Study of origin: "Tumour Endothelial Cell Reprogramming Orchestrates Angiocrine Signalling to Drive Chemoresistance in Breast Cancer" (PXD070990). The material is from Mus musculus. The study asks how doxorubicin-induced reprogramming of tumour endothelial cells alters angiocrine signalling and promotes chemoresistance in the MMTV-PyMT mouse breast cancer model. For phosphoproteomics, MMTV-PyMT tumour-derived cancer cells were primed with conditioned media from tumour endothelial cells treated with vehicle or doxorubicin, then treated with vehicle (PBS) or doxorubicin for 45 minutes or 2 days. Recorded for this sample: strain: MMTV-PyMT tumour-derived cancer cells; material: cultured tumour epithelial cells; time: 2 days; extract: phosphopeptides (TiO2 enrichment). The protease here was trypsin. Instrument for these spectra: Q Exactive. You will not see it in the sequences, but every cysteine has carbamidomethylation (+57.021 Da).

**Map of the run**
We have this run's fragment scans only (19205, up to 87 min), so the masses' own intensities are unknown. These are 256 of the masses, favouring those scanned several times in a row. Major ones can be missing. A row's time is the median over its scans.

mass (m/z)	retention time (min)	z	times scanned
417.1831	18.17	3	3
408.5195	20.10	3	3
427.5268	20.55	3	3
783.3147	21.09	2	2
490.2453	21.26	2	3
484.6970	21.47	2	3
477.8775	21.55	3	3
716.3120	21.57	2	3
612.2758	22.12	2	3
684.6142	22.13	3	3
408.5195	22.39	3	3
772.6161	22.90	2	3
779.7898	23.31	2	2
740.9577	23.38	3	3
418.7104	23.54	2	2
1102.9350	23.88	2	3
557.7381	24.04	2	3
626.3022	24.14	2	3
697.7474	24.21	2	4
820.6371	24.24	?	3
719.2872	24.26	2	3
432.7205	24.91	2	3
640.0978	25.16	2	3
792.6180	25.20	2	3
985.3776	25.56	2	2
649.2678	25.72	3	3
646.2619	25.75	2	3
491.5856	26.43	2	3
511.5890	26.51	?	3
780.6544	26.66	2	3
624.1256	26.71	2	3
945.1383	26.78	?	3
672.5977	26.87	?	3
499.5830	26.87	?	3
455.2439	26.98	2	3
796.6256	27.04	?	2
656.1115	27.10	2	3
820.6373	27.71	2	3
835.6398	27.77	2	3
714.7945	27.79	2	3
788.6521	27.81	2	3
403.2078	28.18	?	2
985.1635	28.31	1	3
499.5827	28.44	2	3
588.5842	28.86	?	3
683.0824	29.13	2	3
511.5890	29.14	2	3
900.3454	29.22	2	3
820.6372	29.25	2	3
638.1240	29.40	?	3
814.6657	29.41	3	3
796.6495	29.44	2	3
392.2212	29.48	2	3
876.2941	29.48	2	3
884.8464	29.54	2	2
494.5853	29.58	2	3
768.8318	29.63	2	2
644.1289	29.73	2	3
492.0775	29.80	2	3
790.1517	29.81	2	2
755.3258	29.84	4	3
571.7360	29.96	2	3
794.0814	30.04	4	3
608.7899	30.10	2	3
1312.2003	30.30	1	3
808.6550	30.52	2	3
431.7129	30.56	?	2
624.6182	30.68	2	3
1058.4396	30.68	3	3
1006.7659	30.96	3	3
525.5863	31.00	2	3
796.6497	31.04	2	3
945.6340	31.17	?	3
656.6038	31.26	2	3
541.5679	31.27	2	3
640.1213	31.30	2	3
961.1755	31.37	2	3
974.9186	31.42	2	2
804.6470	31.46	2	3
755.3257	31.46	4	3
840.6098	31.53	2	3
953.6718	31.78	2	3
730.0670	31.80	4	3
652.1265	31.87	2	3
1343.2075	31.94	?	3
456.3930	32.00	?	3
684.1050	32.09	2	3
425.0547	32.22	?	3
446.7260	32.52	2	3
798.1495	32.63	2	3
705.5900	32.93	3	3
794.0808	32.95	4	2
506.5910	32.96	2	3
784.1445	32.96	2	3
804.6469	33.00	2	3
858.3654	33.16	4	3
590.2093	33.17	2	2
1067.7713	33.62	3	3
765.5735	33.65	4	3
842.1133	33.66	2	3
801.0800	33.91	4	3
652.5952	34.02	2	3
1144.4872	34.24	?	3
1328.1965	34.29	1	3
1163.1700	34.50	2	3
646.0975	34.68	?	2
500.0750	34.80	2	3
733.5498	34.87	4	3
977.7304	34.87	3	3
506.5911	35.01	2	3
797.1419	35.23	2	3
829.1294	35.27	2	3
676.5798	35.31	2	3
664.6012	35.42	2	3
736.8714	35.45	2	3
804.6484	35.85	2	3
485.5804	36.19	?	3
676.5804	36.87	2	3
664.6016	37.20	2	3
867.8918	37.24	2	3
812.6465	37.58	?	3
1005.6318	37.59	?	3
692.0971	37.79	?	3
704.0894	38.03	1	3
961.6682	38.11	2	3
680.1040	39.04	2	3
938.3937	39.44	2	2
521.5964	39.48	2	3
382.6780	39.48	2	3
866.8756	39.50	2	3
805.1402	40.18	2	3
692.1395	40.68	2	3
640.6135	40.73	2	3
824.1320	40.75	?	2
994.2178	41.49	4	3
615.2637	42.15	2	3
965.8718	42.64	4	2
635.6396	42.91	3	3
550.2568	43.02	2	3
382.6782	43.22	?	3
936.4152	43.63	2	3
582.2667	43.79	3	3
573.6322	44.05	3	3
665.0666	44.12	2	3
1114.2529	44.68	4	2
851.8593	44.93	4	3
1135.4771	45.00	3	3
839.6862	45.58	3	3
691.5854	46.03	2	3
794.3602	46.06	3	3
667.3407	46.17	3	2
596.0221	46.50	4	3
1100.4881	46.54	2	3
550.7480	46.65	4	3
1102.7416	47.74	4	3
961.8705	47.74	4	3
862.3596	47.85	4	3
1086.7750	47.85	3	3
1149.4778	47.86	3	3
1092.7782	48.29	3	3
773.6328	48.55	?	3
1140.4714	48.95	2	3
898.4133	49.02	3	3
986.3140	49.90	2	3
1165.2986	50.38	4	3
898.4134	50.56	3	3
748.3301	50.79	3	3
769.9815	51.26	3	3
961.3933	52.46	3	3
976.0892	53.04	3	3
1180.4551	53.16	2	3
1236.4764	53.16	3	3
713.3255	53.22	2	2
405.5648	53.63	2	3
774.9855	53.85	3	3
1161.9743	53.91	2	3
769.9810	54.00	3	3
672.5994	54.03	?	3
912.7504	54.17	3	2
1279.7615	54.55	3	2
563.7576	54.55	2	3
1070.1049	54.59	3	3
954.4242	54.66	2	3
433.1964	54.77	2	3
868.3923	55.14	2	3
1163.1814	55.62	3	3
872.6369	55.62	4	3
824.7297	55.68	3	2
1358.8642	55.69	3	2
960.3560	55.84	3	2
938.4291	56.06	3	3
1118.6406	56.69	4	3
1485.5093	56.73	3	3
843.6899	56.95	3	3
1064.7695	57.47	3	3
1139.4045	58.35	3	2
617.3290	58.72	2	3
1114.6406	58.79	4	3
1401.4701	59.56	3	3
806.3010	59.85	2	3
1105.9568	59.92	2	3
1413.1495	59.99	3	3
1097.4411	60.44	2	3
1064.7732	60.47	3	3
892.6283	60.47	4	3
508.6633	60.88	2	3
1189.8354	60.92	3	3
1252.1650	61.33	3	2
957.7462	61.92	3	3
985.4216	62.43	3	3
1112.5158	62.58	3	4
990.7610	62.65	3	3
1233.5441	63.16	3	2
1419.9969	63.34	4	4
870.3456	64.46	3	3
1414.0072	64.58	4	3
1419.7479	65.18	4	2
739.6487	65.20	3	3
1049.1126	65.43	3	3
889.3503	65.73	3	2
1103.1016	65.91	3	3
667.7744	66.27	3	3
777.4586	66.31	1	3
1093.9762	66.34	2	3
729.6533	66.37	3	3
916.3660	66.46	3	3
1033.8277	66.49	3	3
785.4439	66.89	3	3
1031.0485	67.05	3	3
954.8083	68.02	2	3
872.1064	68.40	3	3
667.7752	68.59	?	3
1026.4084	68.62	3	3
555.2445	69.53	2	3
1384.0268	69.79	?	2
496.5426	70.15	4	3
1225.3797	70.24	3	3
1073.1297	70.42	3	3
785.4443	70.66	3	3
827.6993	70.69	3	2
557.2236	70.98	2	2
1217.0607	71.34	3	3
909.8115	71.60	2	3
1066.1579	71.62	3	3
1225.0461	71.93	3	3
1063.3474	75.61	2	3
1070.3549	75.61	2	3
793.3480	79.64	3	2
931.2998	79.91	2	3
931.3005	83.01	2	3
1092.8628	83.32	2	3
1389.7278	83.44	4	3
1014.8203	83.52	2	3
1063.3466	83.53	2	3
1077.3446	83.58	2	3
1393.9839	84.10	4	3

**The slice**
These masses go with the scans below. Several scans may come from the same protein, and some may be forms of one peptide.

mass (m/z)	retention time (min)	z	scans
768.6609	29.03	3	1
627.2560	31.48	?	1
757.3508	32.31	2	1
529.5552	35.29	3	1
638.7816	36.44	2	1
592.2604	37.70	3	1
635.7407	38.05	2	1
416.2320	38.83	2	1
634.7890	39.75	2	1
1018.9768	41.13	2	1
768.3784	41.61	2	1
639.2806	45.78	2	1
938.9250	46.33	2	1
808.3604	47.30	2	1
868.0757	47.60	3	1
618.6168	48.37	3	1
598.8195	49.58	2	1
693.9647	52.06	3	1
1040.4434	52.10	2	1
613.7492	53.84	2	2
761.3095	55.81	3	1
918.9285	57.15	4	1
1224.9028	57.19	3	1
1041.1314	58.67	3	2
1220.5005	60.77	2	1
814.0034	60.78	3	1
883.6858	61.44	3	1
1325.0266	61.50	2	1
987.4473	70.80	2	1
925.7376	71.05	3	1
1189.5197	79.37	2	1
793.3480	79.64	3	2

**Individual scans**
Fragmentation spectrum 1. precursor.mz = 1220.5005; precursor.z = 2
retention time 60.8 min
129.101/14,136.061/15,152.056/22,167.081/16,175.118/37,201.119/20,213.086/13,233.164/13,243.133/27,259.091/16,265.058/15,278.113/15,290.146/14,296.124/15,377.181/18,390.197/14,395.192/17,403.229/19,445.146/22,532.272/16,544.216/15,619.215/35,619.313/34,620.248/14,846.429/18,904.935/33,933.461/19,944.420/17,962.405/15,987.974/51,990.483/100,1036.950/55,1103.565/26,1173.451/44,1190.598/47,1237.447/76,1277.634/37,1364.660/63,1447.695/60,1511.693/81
Ranked matches:
#1 S[Phospho]AEPS[Phospho]PTVM[Oxidation]SSSLGSNLSELDR: 98%
Fragment assignments:
- 175.12: y1
- 243.13: EL internal
- 265.06: PS[Phospho] internal
- 290.15: y2
- 403.23: y3
- 532.27: y4
- 846.43: y7
- 904.94: y17 2+
- 933.46: y8
- 987.97: y19-H3PO4 2+
- 990.48: y9
- 1103.57: y10
- 1190.60: y11
- 1277.63: y12
- 1364.66: y13
- 1447.70: y14-CH4SO
- 1511.69: y14

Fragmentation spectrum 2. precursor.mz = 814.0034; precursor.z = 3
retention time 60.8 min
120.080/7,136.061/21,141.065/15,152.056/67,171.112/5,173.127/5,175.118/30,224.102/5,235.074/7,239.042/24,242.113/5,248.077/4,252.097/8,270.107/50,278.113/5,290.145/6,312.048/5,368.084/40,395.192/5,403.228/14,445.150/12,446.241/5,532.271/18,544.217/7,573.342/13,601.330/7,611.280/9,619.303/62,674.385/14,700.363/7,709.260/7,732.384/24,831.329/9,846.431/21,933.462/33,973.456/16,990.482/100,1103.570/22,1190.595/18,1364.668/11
The same neutral mass as scan 1, at another charge and at about the same time. The peaks in common include that scan's y3, y4, y7, y8, y9, y10, y11 and y13.
Ranked matches:
#1 S[Phospho]AEPS[Phospho]PTVM[Oxidation]SSSLGSNLSELDR: 75%
#2 S[Phospho]AEPSPT[Phospho]VM[Oxidation]SSSLGSNLSELDR: 20%
The fragments leave the site open.
Fragment assignments (best match):
- 141.07: b2-H3PO4
- 171.11: LG internal
- 175.12: y1
- 235.07: M[Oxidation]S internal
- 239.04: b2
- 270.11: b3-H3PO4
- 290.15: y2
- 368.08: b3
- 403.23: y3
- 532.27: y4
- 619.30: y5
- 709.26: PS[Phospho]PTVM[Oxidation] internal
- 732.38: y6
- 831.33: b8-H3PO4
- 846.43: y7
- 933.46: y8
- 973.46: y9-NH3
- 990.48: y9
- 1103.57: y10
- 1190.60: y11
- 1364.67: y13

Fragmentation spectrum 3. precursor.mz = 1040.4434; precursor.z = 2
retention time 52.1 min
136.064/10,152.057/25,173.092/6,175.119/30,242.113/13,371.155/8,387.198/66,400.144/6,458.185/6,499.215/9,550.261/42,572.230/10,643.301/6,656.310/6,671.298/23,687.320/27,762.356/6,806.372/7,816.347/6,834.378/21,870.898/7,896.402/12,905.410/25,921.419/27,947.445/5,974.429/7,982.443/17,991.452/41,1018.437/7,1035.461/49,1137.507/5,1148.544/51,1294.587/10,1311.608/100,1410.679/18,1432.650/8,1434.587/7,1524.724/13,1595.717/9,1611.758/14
Ranked matches:
#1 TAS[Phospho]ESNVYLNSFHYPDR: 99%
Fragment assignments:
- 173.09: b2
- 175.12: y1
- 242.11: b3-H3PO4
- 371.16: b4-H3PO4
- 387.20: y3
- 458.19: b5-H3PO4
- 550.26: y4
- 572.23: b6-H3PO4
- 656.31: y10 2+
- 671.30: b7-H3PO4
- 687.32: y5
- 806.37: y13 2+
- 834.38: y6
- 870.90: y14 2+
- 905.41: y15-H3PO4 2+
- 921.42: y7
- 947.45: b9-H3PO4
- 991.45: parent-H3PO4 2+
- 1018.44: y8-NH3
- 1035.46: y8
- 1148.54: y9
- 1294.59: y10-NH3
- 1311.61: y10
- 1410.68: y11
- 1432.65: b13-H3PO4
- 1524.72: y12
- 1595.72: b14-H3PO4
- 1611.76: y13

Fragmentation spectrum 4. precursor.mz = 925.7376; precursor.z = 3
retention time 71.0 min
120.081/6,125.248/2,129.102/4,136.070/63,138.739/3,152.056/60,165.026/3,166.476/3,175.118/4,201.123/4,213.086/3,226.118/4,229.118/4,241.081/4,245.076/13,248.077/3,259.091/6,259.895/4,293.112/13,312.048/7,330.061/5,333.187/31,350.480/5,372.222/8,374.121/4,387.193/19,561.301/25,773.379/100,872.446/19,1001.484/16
Ranked matches:
#1 GLPSNNS[Phospho]LDFLDEEYEVPDLDGTR: 40%
#2 GLPS[Phospho]NNSLDFLDEEYEVPDLDGTR: 35%
#3 GLPSNNSLDFLDEEY[Phospho]EVPDLDGTR: 15%
The fragments leave the site open.
Fragment assignments (best match):
- 120.08: Imm-F
- 175.12: y1
- 201.12: LD-CO internal
- 213.09: PD internal
- 229.12: LD internal
- 241.08: EE-H2O internal
- 245.08: DE internal
- 259.09: EE internal
- 293.11: EY internal
- 333.19: y3
- 374.12: DEE internal
- 387.19: y7 2+
- 561.30: y5
- 773.38: y7
- 872.45: y8
- 1001.48: y9

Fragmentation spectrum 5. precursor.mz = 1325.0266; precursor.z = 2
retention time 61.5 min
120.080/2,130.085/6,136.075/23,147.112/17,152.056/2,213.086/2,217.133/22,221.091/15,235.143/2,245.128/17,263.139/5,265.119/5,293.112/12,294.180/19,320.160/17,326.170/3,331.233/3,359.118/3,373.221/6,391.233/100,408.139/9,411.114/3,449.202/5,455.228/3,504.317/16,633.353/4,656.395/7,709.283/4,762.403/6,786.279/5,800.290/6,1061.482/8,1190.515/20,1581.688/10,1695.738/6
Ranked matches:
#1 YGVYEDENYEVES[Phospho]DDEEIPFK: 99%
Fragment assignments:
- 120.08: Imm-F
- 130.09: y1-NH3
- 136.08: Imm-Y
- 147.11: y1
- 217.13: PF-CO internal
- 221.09: b2
- 235.14: VY-CO internal
- 245.13: PF internal
- 263.14: VY internal
- 265.12: YE-CO internal
- 293.11: YE internal
- 294.18: y2
- 320.16: b3
- 359.12: DEN internal
- 373.22: y3-H2O
- 391.23: y3
- 408.14: YED internal
- 449.20: GVYE internal
- 504.32: y4
- 633.35: y5
- 709.28: b6-H2O
- 762.40: y6
- 1061.48: y9-H3PO4
- 1190.52: y10-H3PO4
- 1581.69: y13-H3PO4
- 1695.74: y14-H3PO4

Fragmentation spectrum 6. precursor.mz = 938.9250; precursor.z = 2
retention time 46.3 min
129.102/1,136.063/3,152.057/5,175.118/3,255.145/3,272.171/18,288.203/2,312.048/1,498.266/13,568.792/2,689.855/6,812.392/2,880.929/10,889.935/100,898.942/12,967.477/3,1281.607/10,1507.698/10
Ranked matches:
#1 [Acetyl]-AATDLERVS[Phospho]NAEPEPR: 90%
Fragment assignments:
- 175.12: y1
- 255.15: y2-NH3
- 272.17: y2
- 498.27: y4
- 568.79: y10-H3PO4 2+
- 689.86: y12-H3PO4 2+
- 812.39: y7
- 889.94: parent-H3PO4 2+
- 967.48: b9-H3PO4
- 1281.61: b12-H3PO4
- 1507.70: b14-H3PO4

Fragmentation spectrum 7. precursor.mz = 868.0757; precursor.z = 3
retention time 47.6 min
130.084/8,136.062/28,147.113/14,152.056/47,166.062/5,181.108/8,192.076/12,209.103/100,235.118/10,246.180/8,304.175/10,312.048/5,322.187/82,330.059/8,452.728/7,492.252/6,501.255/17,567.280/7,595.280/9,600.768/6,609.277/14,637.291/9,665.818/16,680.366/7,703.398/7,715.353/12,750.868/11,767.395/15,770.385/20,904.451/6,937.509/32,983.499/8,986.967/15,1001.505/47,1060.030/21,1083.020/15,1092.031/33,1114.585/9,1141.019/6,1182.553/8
Ranked matches:
#1 AHLPLGQSNSCGS[Phospho]VLPHSLATM[Oxidation]TK: 40%
#2 AHLPLGQSNS[Phospho]CGSVLPHSLATM[Oxidation]TK: 25%
#3 AHLPLGQS[Phospho]NSCGSVLPHSLATM[Oxidation]TK: 20%
The fragments leave the site open.
Fragment assignments (best match):
- 130.08: y1-NH3
- 147.11: y1
- 181.11: a2
- 209.10: b2
- 235.12: PH internal
- 304.18: b3-H2O
- 322.19: b3
- 452.73: y8 2+
- 492.25: y9-H2O 2+
- 501.26: y9 2+
- 567.28: y5
- 680.37: y6
- 703.40: y7-CH4SO
- 767.40: y7
- 904.45: y8
- 937.51: y9-CH4SO
- 983.50: y9-H2O
- 986.97: y19-H3PO4 2+
- 1001.51: y9
- 1092.03: y21-H3PO4 2+
- 1114.59: y10
- 1141.02: y21 2+

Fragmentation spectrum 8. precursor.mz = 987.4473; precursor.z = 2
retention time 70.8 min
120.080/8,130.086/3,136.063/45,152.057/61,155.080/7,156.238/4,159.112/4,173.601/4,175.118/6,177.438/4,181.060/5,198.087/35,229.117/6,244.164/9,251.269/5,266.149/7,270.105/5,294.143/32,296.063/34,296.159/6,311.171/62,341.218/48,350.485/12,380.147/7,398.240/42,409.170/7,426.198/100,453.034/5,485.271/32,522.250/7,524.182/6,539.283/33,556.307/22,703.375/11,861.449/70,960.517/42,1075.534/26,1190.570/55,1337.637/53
Ranked matches:
#1 S[Phospho]QLDLFDDVGTFASGPPK: 99%
Fragment assignments:
- 120.08: Imm-F
- 130.09: y1-NH3
- 155.08: GP internal
- 198.09: b2-H3PO4
- 229.12: LD internal
- 244.16: y2
- 296.06: b2
- 311.17: b3-H3PO4
- 341.22: y3
- 398.24: y4
- 426.20: b4-H3PO4
- 485.27: y5
- 524.18: b4
- 539.28: b5-H3PO4
- 556.31: y6
- 703.38: y7
- 861.45: y9
- 960.52: y10
- 1075.53: y11
- 1190.57: y12
- 1337.64: y13

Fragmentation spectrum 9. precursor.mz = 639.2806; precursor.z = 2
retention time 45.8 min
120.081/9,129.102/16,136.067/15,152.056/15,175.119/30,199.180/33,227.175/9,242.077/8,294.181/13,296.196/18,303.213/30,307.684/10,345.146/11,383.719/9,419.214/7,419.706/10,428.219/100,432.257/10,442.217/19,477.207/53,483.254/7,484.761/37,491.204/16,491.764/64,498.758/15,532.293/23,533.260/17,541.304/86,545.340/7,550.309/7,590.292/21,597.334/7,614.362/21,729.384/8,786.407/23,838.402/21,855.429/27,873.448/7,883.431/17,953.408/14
Ranked matches:
#1 LLS[Phospho]GDS[Phospho]IEKR: 99%
Fragment assignments:
- 175.12: y1
- 199.18: a2
- 227.18: b2
- 296.20: b3-H3PO4
- 303.21: y2
- 307.68: y5-H3PO4 2+
- 432.26: y3
- 477.21: y8-H3PO4 2+
- 545.34: y4
- 590.29: parent-H3PO4 2+
- 614.36: y5-H3PO4
- 729.38: y6-H3PO4
- 786.41: y7-H3PO4
- 953.41: y8-H3PO4

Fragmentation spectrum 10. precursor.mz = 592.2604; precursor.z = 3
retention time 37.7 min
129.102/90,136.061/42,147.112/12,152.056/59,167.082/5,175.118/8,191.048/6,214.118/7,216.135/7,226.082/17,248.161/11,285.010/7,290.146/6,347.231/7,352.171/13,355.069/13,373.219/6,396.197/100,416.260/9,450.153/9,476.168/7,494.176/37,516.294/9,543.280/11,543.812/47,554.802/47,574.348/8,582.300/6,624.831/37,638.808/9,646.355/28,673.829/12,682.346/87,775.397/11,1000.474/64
Ranked matches: no confident match

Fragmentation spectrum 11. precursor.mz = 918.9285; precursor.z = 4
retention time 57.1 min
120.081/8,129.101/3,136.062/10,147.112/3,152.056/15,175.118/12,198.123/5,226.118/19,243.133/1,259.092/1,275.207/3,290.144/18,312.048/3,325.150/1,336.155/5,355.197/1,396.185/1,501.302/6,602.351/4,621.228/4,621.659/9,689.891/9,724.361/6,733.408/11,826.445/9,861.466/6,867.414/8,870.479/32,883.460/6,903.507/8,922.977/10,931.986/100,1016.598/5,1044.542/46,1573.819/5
Ranked matches:
#1 TAST[Phospho]PT[Phospho]PPQTGGSLEPQPNGESPQVAVIIRPDDR: 20%
#2 TAS[Phospho]T[Phospho]PTPPQTGGSLEPQPNGESPQVAVIIRPDDR: 10%
#3 TAS[Phospho]TPT[Phospho]PPQTGGSLEPQPNGESPQVAVIIRPDDR: 10%
#4 TAST[Phospho]PTPPQTGGS[Phospho]LEPQPNGESPQVAVIIRPDDR: 10%
The fragments leave the site open.
Fragment assignments (best match):
- 175.12: y1
- 198.12: PQ-CO internal
- 226.12: PQ internal
- 243.13: LE internal
- 290.14: y2
- 621.23: b6-H3PO4
- 621.66: y17 3+
- 689.89: y12 2+
- 733.41: y13 2+
- 826.45: y15 2+
- 883.46: y16 2+
- 922.98: y17-H2O 2+
- 931.99: y17 2+
- 1044.54: y19 2+

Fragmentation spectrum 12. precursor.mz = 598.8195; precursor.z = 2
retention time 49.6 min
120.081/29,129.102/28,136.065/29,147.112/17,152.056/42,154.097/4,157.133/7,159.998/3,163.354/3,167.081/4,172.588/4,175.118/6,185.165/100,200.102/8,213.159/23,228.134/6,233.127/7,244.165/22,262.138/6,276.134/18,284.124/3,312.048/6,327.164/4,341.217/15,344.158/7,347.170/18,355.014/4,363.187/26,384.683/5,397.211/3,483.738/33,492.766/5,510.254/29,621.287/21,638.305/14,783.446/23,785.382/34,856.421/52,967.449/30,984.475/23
Ranked matches:
#1 LVQAFQFTDK: 99%
Fragment assignments:
- 120.08: Imm-F
- 129.10: y1-H2O
- 147.11: y1
- 185.17: a2
- 200.10: QA internal
- 213.16: b2
- 228.13: VQ internal
- 262.14: y2
- 276.13: FQ internal
- 341.22: b3
- 347.17: QAF internal
- 363.19: y3
- 384.68: y6-NH3 2+
- 483.74: y8-H2O 2+
- 510.25: y4
- 621.29: y5-NH3
- 785.38: y6
- 856.42: y7
- 967.45: y8-NH3
- 984.48: y8

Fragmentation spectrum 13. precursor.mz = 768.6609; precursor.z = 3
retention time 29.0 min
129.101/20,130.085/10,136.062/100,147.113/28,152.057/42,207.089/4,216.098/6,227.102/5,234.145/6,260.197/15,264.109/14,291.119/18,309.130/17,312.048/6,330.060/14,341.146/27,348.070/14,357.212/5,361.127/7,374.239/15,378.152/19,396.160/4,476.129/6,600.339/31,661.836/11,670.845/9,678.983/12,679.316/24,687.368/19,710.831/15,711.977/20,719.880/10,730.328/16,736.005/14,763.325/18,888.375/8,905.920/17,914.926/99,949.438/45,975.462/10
Ranked matches:
#1 NGHS[Phospho]PERPTASDCQSPENIK: 90%
Fragment assignments:
- 129.10: y1-H2O
- 130.09: y1-NH3
- 147.11: y1
- 216.10: QS internal
- 227.10: PE internal
- 260.20: y2
- 291.12: b3-H2O
- 309.13: b3
- 341.15: PEN internal
- 357.21: y3-NH3
- 374.24: y3
- 378.15: b4-H3PO4
- 476.13: b4
- 600.34: y5
- 687.37: y6
- 736.01: parent-H3PO4 3+
- 905.92: y16-H2O 2+
- 914.93: y16 2+
- 949.44: y17-H3PO4 2+
- 975.46: y8

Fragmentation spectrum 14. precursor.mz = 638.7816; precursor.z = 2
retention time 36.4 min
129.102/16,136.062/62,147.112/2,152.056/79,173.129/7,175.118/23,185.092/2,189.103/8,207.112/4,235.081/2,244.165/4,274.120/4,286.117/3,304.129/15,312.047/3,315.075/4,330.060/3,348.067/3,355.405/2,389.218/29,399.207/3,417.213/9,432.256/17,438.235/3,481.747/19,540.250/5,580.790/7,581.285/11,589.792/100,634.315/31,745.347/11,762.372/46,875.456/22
Ranked matches:
#1 S[Phospho]FSLQSDKER: 99%
Fragment assignments:
- 175.12: y1
- 304.13: b3-H3PO4
- 315.08: b2
- 417.21: b4-H3PO4
- 432.26: y3
- 438.24: y7 2+
- 481.75: y8 2+
- 589.79: parent-H3PO4 2+
- 634.32: y5
- 745.35: y6-NH3
- 762.37: y6
- 875.46: y7

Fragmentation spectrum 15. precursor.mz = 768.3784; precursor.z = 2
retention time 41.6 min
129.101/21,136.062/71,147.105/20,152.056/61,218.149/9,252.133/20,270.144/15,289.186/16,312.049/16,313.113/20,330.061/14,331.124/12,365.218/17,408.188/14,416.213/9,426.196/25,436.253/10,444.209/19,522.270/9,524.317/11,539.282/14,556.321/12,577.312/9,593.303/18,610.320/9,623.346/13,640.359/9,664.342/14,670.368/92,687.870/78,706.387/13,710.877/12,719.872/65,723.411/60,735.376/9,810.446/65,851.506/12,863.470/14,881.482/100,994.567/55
Ranked matches:
#1 S[Phospho]SSSLLASPSHIAAK: 60%
#2 SSSS[Phospho]LLASPSHIAAK: 15%
#3 SS[Phospho]SSLLASPSHIAAK: 10%
#4 SSS[Phospho]SLLASPSHIAAK: 10%
The fragments leave the site open.
Fragment assignments (best match):
- 129.10: y1-H2O
- 218.15: y2
- 289.19: y3
- 331.12: b4-H3PO4
- 444.21: b5-H3PO4
- 577.31: PSHIAA internal
- 706.39: y7-NH3
- 723.41: y7
- 810.45: y8
- 863.47: y9-H2O
- 881.48: y9
- 994.57: y10

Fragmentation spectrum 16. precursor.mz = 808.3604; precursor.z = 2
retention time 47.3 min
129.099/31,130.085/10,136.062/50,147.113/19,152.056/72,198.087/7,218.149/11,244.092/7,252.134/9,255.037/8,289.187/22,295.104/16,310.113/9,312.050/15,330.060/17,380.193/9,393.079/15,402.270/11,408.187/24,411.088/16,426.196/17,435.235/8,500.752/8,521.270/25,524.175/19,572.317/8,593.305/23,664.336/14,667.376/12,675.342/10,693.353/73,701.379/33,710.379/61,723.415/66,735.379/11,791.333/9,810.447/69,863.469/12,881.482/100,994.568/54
Ranked matches:
#1 SS[Phospho]SS[Phospho]LLASPSHIAAK: 35%
#2 S[Phospho]SSS[Phospho]LLASPSHIAAK: 30%
#3 SSS[Phospho]S[Phospho]LLASPSHIAAK: 20%
#4 SS[Phospho]S[Phospho]SLLASPSHIAAK: 5%
The fragments leave the site open.
Fragment assignments (best match):
- 130.09: y1-NH3
- 147.11: y1
- 218.15: y2
- 244.09: b3-H3PO4
- 255.04: b2
- 289.19: y3
- 402.27: y4
- 411.09: b4-H3PO4
- 435.24: PSHI internal
- 524.18: b5-H3PO4
- 723.42: y7
- 810.45: y8
- 863.47: y9-H2O
- 881.48: y9
- 994.57: y10

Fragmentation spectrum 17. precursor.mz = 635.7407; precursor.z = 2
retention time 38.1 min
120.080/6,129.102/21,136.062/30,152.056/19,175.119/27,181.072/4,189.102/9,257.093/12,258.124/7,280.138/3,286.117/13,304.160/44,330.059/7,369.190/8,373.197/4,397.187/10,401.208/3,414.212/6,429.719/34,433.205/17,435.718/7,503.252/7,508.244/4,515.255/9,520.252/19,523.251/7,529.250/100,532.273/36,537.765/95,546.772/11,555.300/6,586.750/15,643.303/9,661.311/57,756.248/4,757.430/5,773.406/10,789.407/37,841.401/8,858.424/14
Ranked matches:
#1 S[Phospho]FS[Phospho]KEVEER: 99%
Fragment assignments:
- 120.08: Imm-F
- 175.12: y1
- 258.12: y4-NH3 2+
- 304.16: y2
- 429.72: y7-H3PO4 2+
- 433.21: y3
- 503.25: y8-H3PO4 2+
- 532.27: y4
- 586.75: parent-H3PO4 2+
- 643.30: y5-H2O
- 661.31: y5
- 789.41: y6
- 858.42: y7-H3PO4

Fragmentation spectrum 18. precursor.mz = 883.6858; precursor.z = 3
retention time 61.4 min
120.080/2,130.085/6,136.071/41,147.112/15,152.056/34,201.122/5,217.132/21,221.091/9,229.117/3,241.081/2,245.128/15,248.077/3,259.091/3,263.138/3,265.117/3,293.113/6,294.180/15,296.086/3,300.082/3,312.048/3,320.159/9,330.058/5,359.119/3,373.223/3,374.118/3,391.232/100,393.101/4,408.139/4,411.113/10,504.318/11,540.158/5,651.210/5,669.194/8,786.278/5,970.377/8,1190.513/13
Same neutral mass as scan 5, in a different charge state and at about the same time. The peaks in common include scan 5's b2, b3, y1, y2, y3 and y4.
Ranked matches:
#1 YGVYEDENYEVES[Phospho]DDEEIPFK: 85%
Fragment assignments:
- 120.08: Imm-F
- 130.09: y1-NH3
- 147.11: y1
- 201.12: EV-CO internal
- 217.13: PF-CO internal
- 221.09: b2
- 229.12: EV internal
- 241.08: EE-H2O internal
- 245.13: PF internal
- 259.09: EE internal
- 263.14: VY internal
- 265.12: YE-CO internal
- 293.11: YE internal
- 294.18: y2
- 320.16: b3
- 359.12: DEN internal
- 373.22: y3-H2O
- 374.12: EDE internal
- 391.23: y3
- 408.14: YED internal
- 504.32: y4
- 970.38: b8
- 1190.51: y10-H3PO4

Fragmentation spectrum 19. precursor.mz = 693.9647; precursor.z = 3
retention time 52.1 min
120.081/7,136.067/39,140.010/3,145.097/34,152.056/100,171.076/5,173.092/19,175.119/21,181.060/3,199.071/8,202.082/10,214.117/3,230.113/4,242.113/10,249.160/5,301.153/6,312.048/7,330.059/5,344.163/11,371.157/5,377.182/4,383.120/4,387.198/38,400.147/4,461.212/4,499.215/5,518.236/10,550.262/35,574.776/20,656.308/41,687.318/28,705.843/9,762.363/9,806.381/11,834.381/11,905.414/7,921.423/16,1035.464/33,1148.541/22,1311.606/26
Same neutral mass as scan 3, in a different charge state and at about the same time. Recurring here: scan 3's y5, y6, y7, y8, y9, y10, y10 2+ and y13 2+.
Ranked matches:
#1 TAS[Phospho]ESNVYLNSFHYPDR: 95%
Fragment assignments:
- 120.08: Imm-F
- 145.10: a2
- 173.09: b2
- 175.12: y1
- 202.08: SN internal
- 214.12: NV internal
- 242.11: b3-H3PO4
- 344.16: y5 2+
- 371.16: b4-H3PO4
- 377.18: NVY internal
- 387.20: y3
- 461.21: y7 2+
- 518.24: y8 2+
- 550.26: y4
- 574.78: y9 2+
- 656.31: y10 2+
- 687.32: y5
- 705.84: y11 2+
- 806.38: y13 2+
- 834.38: y6
- 905.41: y15-H3PO4 2+
- 921.42: y7
- 1035.46: y8
- 1148.54: y9
- 1311.61: y10

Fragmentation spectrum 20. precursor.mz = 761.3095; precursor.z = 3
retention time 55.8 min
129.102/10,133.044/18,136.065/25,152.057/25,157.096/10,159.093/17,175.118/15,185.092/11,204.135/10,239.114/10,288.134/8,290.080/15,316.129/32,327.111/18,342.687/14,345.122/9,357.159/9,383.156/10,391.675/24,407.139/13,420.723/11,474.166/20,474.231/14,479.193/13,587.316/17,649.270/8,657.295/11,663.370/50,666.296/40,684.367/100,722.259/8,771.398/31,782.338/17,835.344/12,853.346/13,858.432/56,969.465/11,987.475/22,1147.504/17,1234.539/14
Ranked matches: no peptide assigned

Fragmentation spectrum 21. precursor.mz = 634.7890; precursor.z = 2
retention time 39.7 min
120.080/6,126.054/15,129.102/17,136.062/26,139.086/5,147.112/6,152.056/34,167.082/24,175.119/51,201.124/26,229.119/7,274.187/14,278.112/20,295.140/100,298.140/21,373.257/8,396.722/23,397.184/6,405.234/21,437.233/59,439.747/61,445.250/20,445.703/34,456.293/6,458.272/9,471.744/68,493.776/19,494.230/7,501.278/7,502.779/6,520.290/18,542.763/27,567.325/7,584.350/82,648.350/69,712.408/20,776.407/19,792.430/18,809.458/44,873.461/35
Ranked matches:
#1 DLS[Phospho]PQQM[Oxidation]VVR: 99%
Fragment assignments:
- 175.12: y1
- 201.12: a2
- 229.12: b2
- 274.19: y2
- 298.14: b3-H3PO4
- 373.26: y3
- 405.23: y7-CH4SO 2+
- 437.23: y7 2+
- 456.29: y4-CH4SO
- 471.74: y8-H3PO4 2+
- 520.29: y4
- 584.35: y5-CH4SO
- 648.35: y5
- 712.41: y6-CH4SO
- 776.41: y6
- 809.46: y7-CH4SO
- 873.46: y7

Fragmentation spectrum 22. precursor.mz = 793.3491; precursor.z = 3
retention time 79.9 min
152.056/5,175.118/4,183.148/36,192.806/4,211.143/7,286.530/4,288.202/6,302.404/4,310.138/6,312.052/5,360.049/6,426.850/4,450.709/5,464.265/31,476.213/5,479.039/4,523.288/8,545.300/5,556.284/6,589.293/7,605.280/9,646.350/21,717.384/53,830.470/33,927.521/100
Ranked matches:
#1 EPT[Phospho]PS[Phospho]IASDIS[Phospho]LPIATQELR: 30%
#2 EPT[Phospho]PSIAS[Phospho]DIS[Phospho]LPIATQELR: 25%
#3 EPT[Phospho]PS[Phospho]IAS[Phospho]DISLPIATQELR: 20%
#4 EPTPS[Phospho]IAS[Phospho]DIS[Phospho]LPIATQELR: 10%
The fragments leave the site open.
Fragment assignments (best match):
- 175.12: y1
- 183.15: LP-CO internal
- 211.14: LP internal
- 288.20: y2
- 310.14: b3-H3PO4
- 464.27: y8 2+
- 545.30: y4
- 646.35: y5
- 717.38: y6
- 830.47: y7
- 927.52: y8

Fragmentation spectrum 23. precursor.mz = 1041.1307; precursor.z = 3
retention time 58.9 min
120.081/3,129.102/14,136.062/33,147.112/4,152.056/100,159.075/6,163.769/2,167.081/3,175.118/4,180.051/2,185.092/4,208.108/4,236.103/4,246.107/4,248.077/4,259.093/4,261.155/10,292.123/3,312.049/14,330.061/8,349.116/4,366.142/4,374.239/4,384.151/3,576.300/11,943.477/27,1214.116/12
Ranked matches:
#1 TGSSS[Phospho]PPGGLSKPGSQLDSM[Oxidation]LGS[Phospho]LQSDLNK: 45%
#2 TGSS[Phospho]SPPGGLSKPGSQLDSM[Oxidation]LGS[Phospho]LQSDLNK: 10%
The fragments leave the site open.
Fragment assignments (best match):
- 129.10: y1-H2O
- 147.11: y1
- 159.08: b2
- 246.11: b3
- 261.16: y2
- 374.24: y3
- 576.30: y5
- 943.48: y9-H3PO4
- 1214.12: y24-H3PO4 2+

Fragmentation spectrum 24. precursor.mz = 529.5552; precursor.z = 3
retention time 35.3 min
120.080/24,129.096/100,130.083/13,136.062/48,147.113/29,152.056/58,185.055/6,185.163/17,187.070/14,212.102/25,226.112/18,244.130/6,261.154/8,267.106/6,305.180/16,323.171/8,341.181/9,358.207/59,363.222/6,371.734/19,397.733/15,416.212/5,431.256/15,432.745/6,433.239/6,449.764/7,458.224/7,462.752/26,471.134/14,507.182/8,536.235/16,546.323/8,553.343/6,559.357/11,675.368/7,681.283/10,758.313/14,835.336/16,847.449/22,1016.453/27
Ranked matches:
#1 AGEEEHVY[Phospho]SFPNK: 85%
#2 AGEEEHVYS[Phospho]FPNK: 10%
The fragments leave the site open.
Fragment assignments (best match):
- 120.08: Imm-F
- 147.11: y1
- 244.13: y2-NH3
- 261.15: y2
- 341.18: y3-NH3
- 358.21: y3
- 536.24: y8 2+
- 758.31: y12 2+
- 835.34: y6

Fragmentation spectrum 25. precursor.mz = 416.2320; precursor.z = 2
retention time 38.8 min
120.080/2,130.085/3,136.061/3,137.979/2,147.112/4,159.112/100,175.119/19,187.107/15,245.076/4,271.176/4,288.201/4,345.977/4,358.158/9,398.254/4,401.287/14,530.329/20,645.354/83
Ranked matches:
#1 SVDEIIR: 95%
Fragment assignments:
- 159.11: a2
- 175.12: y1
- 187.11: b2
- 245.08: DE internal
- 271.18: y2-NH3
- 288.20: y2
- 358.16: DEI internal
- 401.29: y3
- 530.33: y4
- 645.35: y5

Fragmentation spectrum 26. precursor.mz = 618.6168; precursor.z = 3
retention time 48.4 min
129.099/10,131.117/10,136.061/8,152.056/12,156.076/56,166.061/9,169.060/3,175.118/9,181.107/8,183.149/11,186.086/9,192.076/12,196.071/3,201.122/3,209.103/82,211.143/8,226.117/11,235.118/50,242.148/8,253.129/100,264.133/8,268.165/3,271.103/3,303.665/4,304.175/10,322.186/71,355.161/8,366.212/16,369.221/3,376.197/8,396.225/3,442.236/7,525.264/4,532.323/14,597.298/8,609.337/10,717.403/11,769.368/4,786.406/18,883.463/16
Ranked matches:
#1 AHLPLGQSNS[Phospho]CGSVLPH: 50%
#2 AHLPLGQS[Phospho]NSCGSVLPH: 45%
The fragments leave the site open.
Fragment assignments (best match):
- 156.08: y1
- 181.11: a2
- 183.15: LP-CO internal
- 186.09: GQ internal
- 209.10: b2
- 211.14: LP internal
- 235.12: y2-H2O
- 253.13: y2
- 268.17: PLG internal
- 304.18: b3-H2O
- 322.19: b3
- 366.21: y3
- 396.23: PLGQ internal
- 532.32: b5
- 597.30: PLGQSN internal
- 609.34: y6
- 717.40: b7
- 769.37: y7

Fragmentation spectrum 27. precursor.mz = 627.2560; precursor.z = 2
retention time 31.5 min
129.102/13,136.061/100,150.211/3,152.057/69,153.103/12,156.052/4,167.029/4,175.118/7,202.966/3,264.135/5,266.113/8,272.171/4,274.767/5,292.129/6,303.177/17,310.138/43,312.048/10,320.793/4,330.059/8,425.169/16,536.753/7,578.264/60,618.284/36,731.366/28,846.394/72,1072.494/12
Ranked matches:
#1 T[Phospho]PEDIGEEQR: 99%
Fragment assignments:
- 175.12: y1
- 303.18: y2
- 310.14: b3-H3PO4
- 425.17: b4-H3PO4
- 536.75: y9 2+
- 578.26: parent-H3PO4 2+
- 618.28: y5
- 731.37: y6
- 846.39: y7
- 1072.49: y9

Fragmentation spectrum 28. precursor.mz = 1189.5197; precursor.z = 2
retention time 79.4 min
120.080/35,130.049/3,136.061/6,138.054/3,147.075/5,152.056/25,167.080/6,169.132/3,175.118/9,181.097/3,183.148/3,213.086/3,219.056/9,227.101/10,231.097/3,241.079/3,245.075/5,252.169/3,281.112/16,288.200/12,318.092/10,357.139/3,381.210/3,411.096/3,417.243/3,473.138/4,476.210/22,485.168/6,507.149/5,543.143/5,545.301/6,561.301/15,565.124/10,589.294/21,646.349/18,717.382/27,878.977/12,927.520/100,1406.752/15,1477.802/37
Ranked matches:
#1 EPT[Phospho]PSIAS[Phospho]DIS[Phospho]LPIATQELR: 35%
#2 EPT[Phospho]PS[Phospho]IASDIS[Phospho]LPIATQELR: 35%
#3 EPT[Phospho]PS[Phospho]IAS[Phospho]DISLPIATQELR: 10%
#4 EPTPS[Phospho]IAS[Phospho]DIS[Phospho]LPIATQELR: 5%
The fragments leave the site open.
Fragment assignments (best match):
- 175.12: y1
- 227.10: b2
- 288.20: y2
- 417.24: y3
- 545.30: y4
- 646.35: y5
- 717.38: y6
- 927.52: y8

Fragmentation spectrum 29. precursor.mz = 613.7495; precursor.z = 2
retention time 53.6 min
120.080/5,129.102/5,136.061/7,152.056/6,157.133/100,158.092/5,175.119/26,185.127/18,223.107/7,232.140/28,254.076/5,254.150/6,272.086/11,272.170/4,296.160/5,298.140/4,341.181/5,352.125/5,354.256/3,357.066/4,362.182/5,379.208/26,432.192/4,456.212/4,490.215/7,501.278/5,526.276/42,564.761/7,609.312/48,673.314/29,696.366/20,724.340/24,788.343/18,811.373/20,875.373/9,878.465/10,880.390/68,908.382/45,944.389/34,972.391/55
Ranked matches:
#1 AIS[Phospho]SDM[Oxidation]FFGR: 98%
Fragment assignments:
- 120.08: Imm-F
- 157.13: a2
- 158.09: y1-NH3
- 175.12: y1
- 185.13: b2
- 232.14: y2
- 254.15: b3-H3PO4
- 341.18: b4-H3PO4
- 352.13: b3
- 362.18: y3-NH3
- 379.21: y3
- 456.21: b5-H3PO4
- 526.28: y4
- 564.76: parent-H3PO4 2+
- 609.31: y5-CH4SO
- 673.31: y5
- 724.34: y6-CH4SO
- 788.34: y6
- 811.37: y7-CH4SO
- 875.37: y7
- 944.39: y8-H3PO4

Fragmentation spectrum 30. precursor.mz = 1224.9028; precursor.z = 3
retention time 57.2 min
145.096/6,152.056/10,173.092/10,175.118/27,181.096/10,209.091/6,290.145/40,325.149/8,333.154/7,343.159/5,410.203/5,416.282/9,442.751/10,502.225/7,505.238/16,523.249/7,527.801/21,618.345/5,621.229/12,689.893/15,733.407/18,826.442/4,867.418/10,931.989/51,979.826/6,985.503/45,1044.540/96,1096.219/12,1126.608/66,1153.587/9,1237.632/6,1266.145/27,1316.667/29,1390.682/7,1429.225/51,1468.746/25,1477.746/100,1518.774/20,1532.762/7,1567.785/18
Ranked matches:
#1 TAST[Phospho]PT[Phospho]PPQTGGSLEPQPNGESPQVAVIIRPDDR: 60%
#2 TAS[Phospho]TPT[Phospho]PPQTGGSLEPQPNGESPQVAVIIRPDDR: 30%
The fragments leave the site open.
Fragment assignments (best match):
- 145.10: a2
- 173.09: b2
- 175.12: y1
- 290.15: y2
- 343.16: b4-H3PO4
- 442.75: y7 2+
- 502.23: y4
- 527.80: y9 2+
- 621.23: b6-H3PO4
- 689.89: y12 2+
- 733.41: y13 2+
- 826.44: y15 2+
- 931.99: y17 2+
- 1044.54: y19 2+
- 1237.63: y23 2+
- 1266.15: y24 2+
- 1316.67: y25 2+
- 1429.23: y27 2+
- 1468.75: y28-H2O 2+
- 1477.75: y28 2+
- 1567.79: y30-H3PO4 2+

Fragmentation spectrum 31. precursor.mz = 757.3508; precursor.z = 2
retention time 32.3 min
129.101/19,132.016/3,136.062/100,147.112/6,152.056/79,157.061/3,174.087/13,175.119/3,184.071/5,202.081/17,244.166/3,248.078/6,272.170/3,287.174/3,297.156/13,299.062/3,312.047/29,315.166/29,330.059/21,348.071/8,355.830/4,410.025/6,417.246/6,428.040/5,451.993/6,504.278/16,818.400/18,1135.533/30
Ranked matches:
#1 NSIAYM[Oxidation]DQASGNVK: 90%
Fragment assignments:
- 129.10: y1-H2O
- 147.11: y1
- 174.09: a2
- 184.07: b2-H2O
- 202.08: b2
- 287.17: a3
- 297.16: b3-H2O
- 315.17: b3
- 417.25: y4
- 504.28: y5
- 818.40: y8
- 1135.53: y11-CH4SO

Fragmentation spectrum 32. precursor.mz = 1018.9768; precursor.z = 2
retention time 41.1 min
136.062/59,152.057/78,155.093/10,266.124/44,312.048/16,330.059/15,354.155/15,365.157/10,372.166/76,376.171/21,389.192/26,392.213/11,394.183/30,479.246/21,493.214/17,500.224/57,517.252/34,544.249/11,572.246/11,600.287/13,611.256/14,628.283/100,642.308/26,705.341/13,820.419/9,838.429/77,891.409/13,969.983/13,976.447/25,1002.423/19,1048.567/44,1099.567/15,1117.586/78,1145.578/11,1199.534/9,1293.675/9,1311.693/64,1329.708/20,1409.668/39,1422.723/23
Ranked matches:
#1 YAHQQPPS[Phospho]PLPVYSSSAK: 99%
Fragment assignments:
- 266.12: HQ internal
- 354.16: b3-H2O
- 372.17: b3
- 392.21: y4
- 394.18: HQQ internal
- 479.25: y5
- 500.22: b4
- 572.25: PPS[Phospho]PL internal
- 600.29: a5
- 611.26: b5-NH3
- 628.28: b5
- 642.31: y6
- 705.34: y13 2+
- 820.42: y8-H2O
- 838.43: y8
- 891.41: b8-H3PO4
- 969.98: parent-H3PO4 2+
- 1048.57: y10
- 1117.59: y11-H3PO4
- 1311.69: y13-H3PO4
- 1409.67: y13

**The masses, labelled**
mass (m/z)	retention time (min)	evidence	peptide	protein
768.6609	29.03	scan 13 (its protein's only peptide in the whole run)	NGHS[Phospho]PERPTASDCQSPENIK	Golga2 (rests on one peptide)
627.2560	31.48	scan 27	T[Phospho]PEDIGEEQR	Phldb2
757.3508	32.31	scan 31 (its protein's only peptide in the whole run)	NSIAYM[Oxidation]DQASGNVK	Col3a1 (rests on one peptide)
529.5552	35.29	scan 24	AGEEEHVY[Phospho]SFPNK (site uncertain)	Pxn
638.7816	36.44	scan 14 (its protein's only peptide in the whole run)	S[Phospho]FSLQSDKER	Nbeal1 (rests on one peptide)
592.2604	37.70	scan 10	no label	-
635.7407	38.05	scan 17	S[Phospho]FS[Phospho]KEVEER	Eif4g1
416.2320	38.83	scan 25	SVDEIIR	Prdx1
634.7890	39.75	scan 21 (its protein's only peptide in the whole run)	DLS[Phospho]PQQM[Oxidation]VVR	Hars2 (rests on one peptide)
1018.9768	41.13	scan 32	YAHQQPPS[Phospho]PLPVYSSSAK	Pxn
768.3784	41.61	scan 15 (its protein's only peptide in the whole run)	S[Phospho]SSSLLASPSHIAAK (site uncertain)	Esyt2 (rests on one peptide)
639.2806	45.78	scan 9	LLS[Phospho]GDS[Phospho]IEKR	Mast2
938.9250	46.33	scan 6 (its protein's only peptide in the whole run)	[Acetyl]-AATDLERVS[Phospho]NAEPEPR	Septin8 (rests on one peptide)
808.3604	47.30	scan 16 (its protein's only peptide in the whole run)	SS[Phospho]SS[Phospho]LLASPSHIAAK (site uncertain)	Esyt2 (rests on one peptide)
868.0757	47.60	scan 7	AHLPLGQSNSCGS[Phospho]VLPHSLATM[Oxidation]TK (site uncertain)	Phldb2
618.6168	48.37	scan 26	AHLPLGQSNS[Phospho]CGSVLPH (site uncertain)	Phldb2
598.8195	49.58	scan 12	LVQAFQFTDK	Prdx1
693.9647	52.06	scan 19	TAS[Phospho]ESNVYLNSFHYPDR	Phldb2
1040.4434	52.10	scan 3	TAS[Phospho]ESNVYLNSFHYPDR	Phldb2
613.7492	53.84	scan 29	AIS[Phospho]SDM[Oxidation]FFGR	Arfgap2
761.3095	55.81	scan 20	no label	-
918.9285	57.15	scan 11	TAST[Phospho]PT[Phospho]PPQTGGSLEPQPNGESPQVAVIIRPDDR (only a guess)	Eif4g1, if the peptide is right
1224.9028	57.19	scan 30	TAST[Phospho]PT[Phospho]PPQTGGSLEPQPNGESPQVAVIIRPDDR (site uncertain)	Eif4g1
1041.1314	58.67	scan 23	TGSSS[Phospho]PPGGLSKPGSQLDSM[Oxidation]LGS[Phospho]LQSDLNK (only a guess)	Pxn, if the peptide is right
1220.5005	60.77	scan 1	S[Phospho]AEPS[Phospho]PTVM[Oxidation]SSSLGSNLSELDR	Pxn
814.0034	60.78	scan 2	S[Phospho]AEPS[Phospho]PTVM[Oxidation]SSSLGSNLSELDR (site uncertain)	Pxn
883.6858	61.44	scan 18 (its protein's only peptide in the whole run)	YGVYEDENYEVES[Phospho]DDEEIPFK	Rnf113a2 (rests on one peptide)
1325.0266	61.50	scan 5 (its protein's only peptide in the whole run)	YGVYEDENYEVES[Phospho]DDEEIPFK	Rnf113a2 (rests on one peptide)
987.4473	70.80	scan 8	S[Phospho]QLDLFDDVGTFASGPPK	Arfgap2
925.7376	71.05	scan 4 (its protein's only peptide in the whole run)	GLPSNNS[Phospho]LDFLDEEYEVPDLDGTR (site uncertain)	Pde2a (rests on one peptide)
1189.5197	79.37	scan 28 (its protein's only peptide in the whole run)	EPT[Phospho]PSIAS[Phospho]DIS[Phospho]LPIATQELR (site uncertain)	Esyt2 (rests on one peptide)
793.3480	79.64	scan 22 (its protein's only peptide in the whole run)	EPT[Phospho]PS[Phospho]IASDIS[Phospho]LPIATQELR (site uncertain)	Esyt2 (rests on one peptide)

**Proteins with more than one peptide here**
- Scans 1, 2, 24 and 32: 3 peptides of Paxillin (Pxn, Q8VI36). These scans cover residues 76-93, 111-123 and 126-147 of its 591 residues. Scan 23 may belong here too.
- Scans 3, 7, 19, 26 and 27: 4 peptides of Pleckstrin homology-like domain family B member 2 (Phldb2, Q8K1N2). These scans cover residues 570-579, 921-944 and 974-990 of its 1249 residues.
- Scans 8 and 29: 2 peptides of ADP-ribosylation factor GTPase-activating protein 2 (Arfgap2, Q99K28). These scans cover residues 339-356 and 429-438 of its 520 residues.
- Scans 12 and 25: 2 peptides of Peroxiredoxin-1 (Prdx1, P35700). These scans cover residues 152-168 of its 199 residues.
- Scans 15, 16, 22 and 28: 2 peptides of Extended synaptotagmin-2 (Esyt2, Q3TZZ7). These scans cover residues 660-694 of its 845 residues.
- Scans 17 and 30: 2 peptides of Eukaryotic translation initiation factor 4 gamma 1 (Eif4g1, Q6NZJ6). These scans cover residues 209-242 and 1187-1195 of its 1600 residues. Scan 11 may belong here too.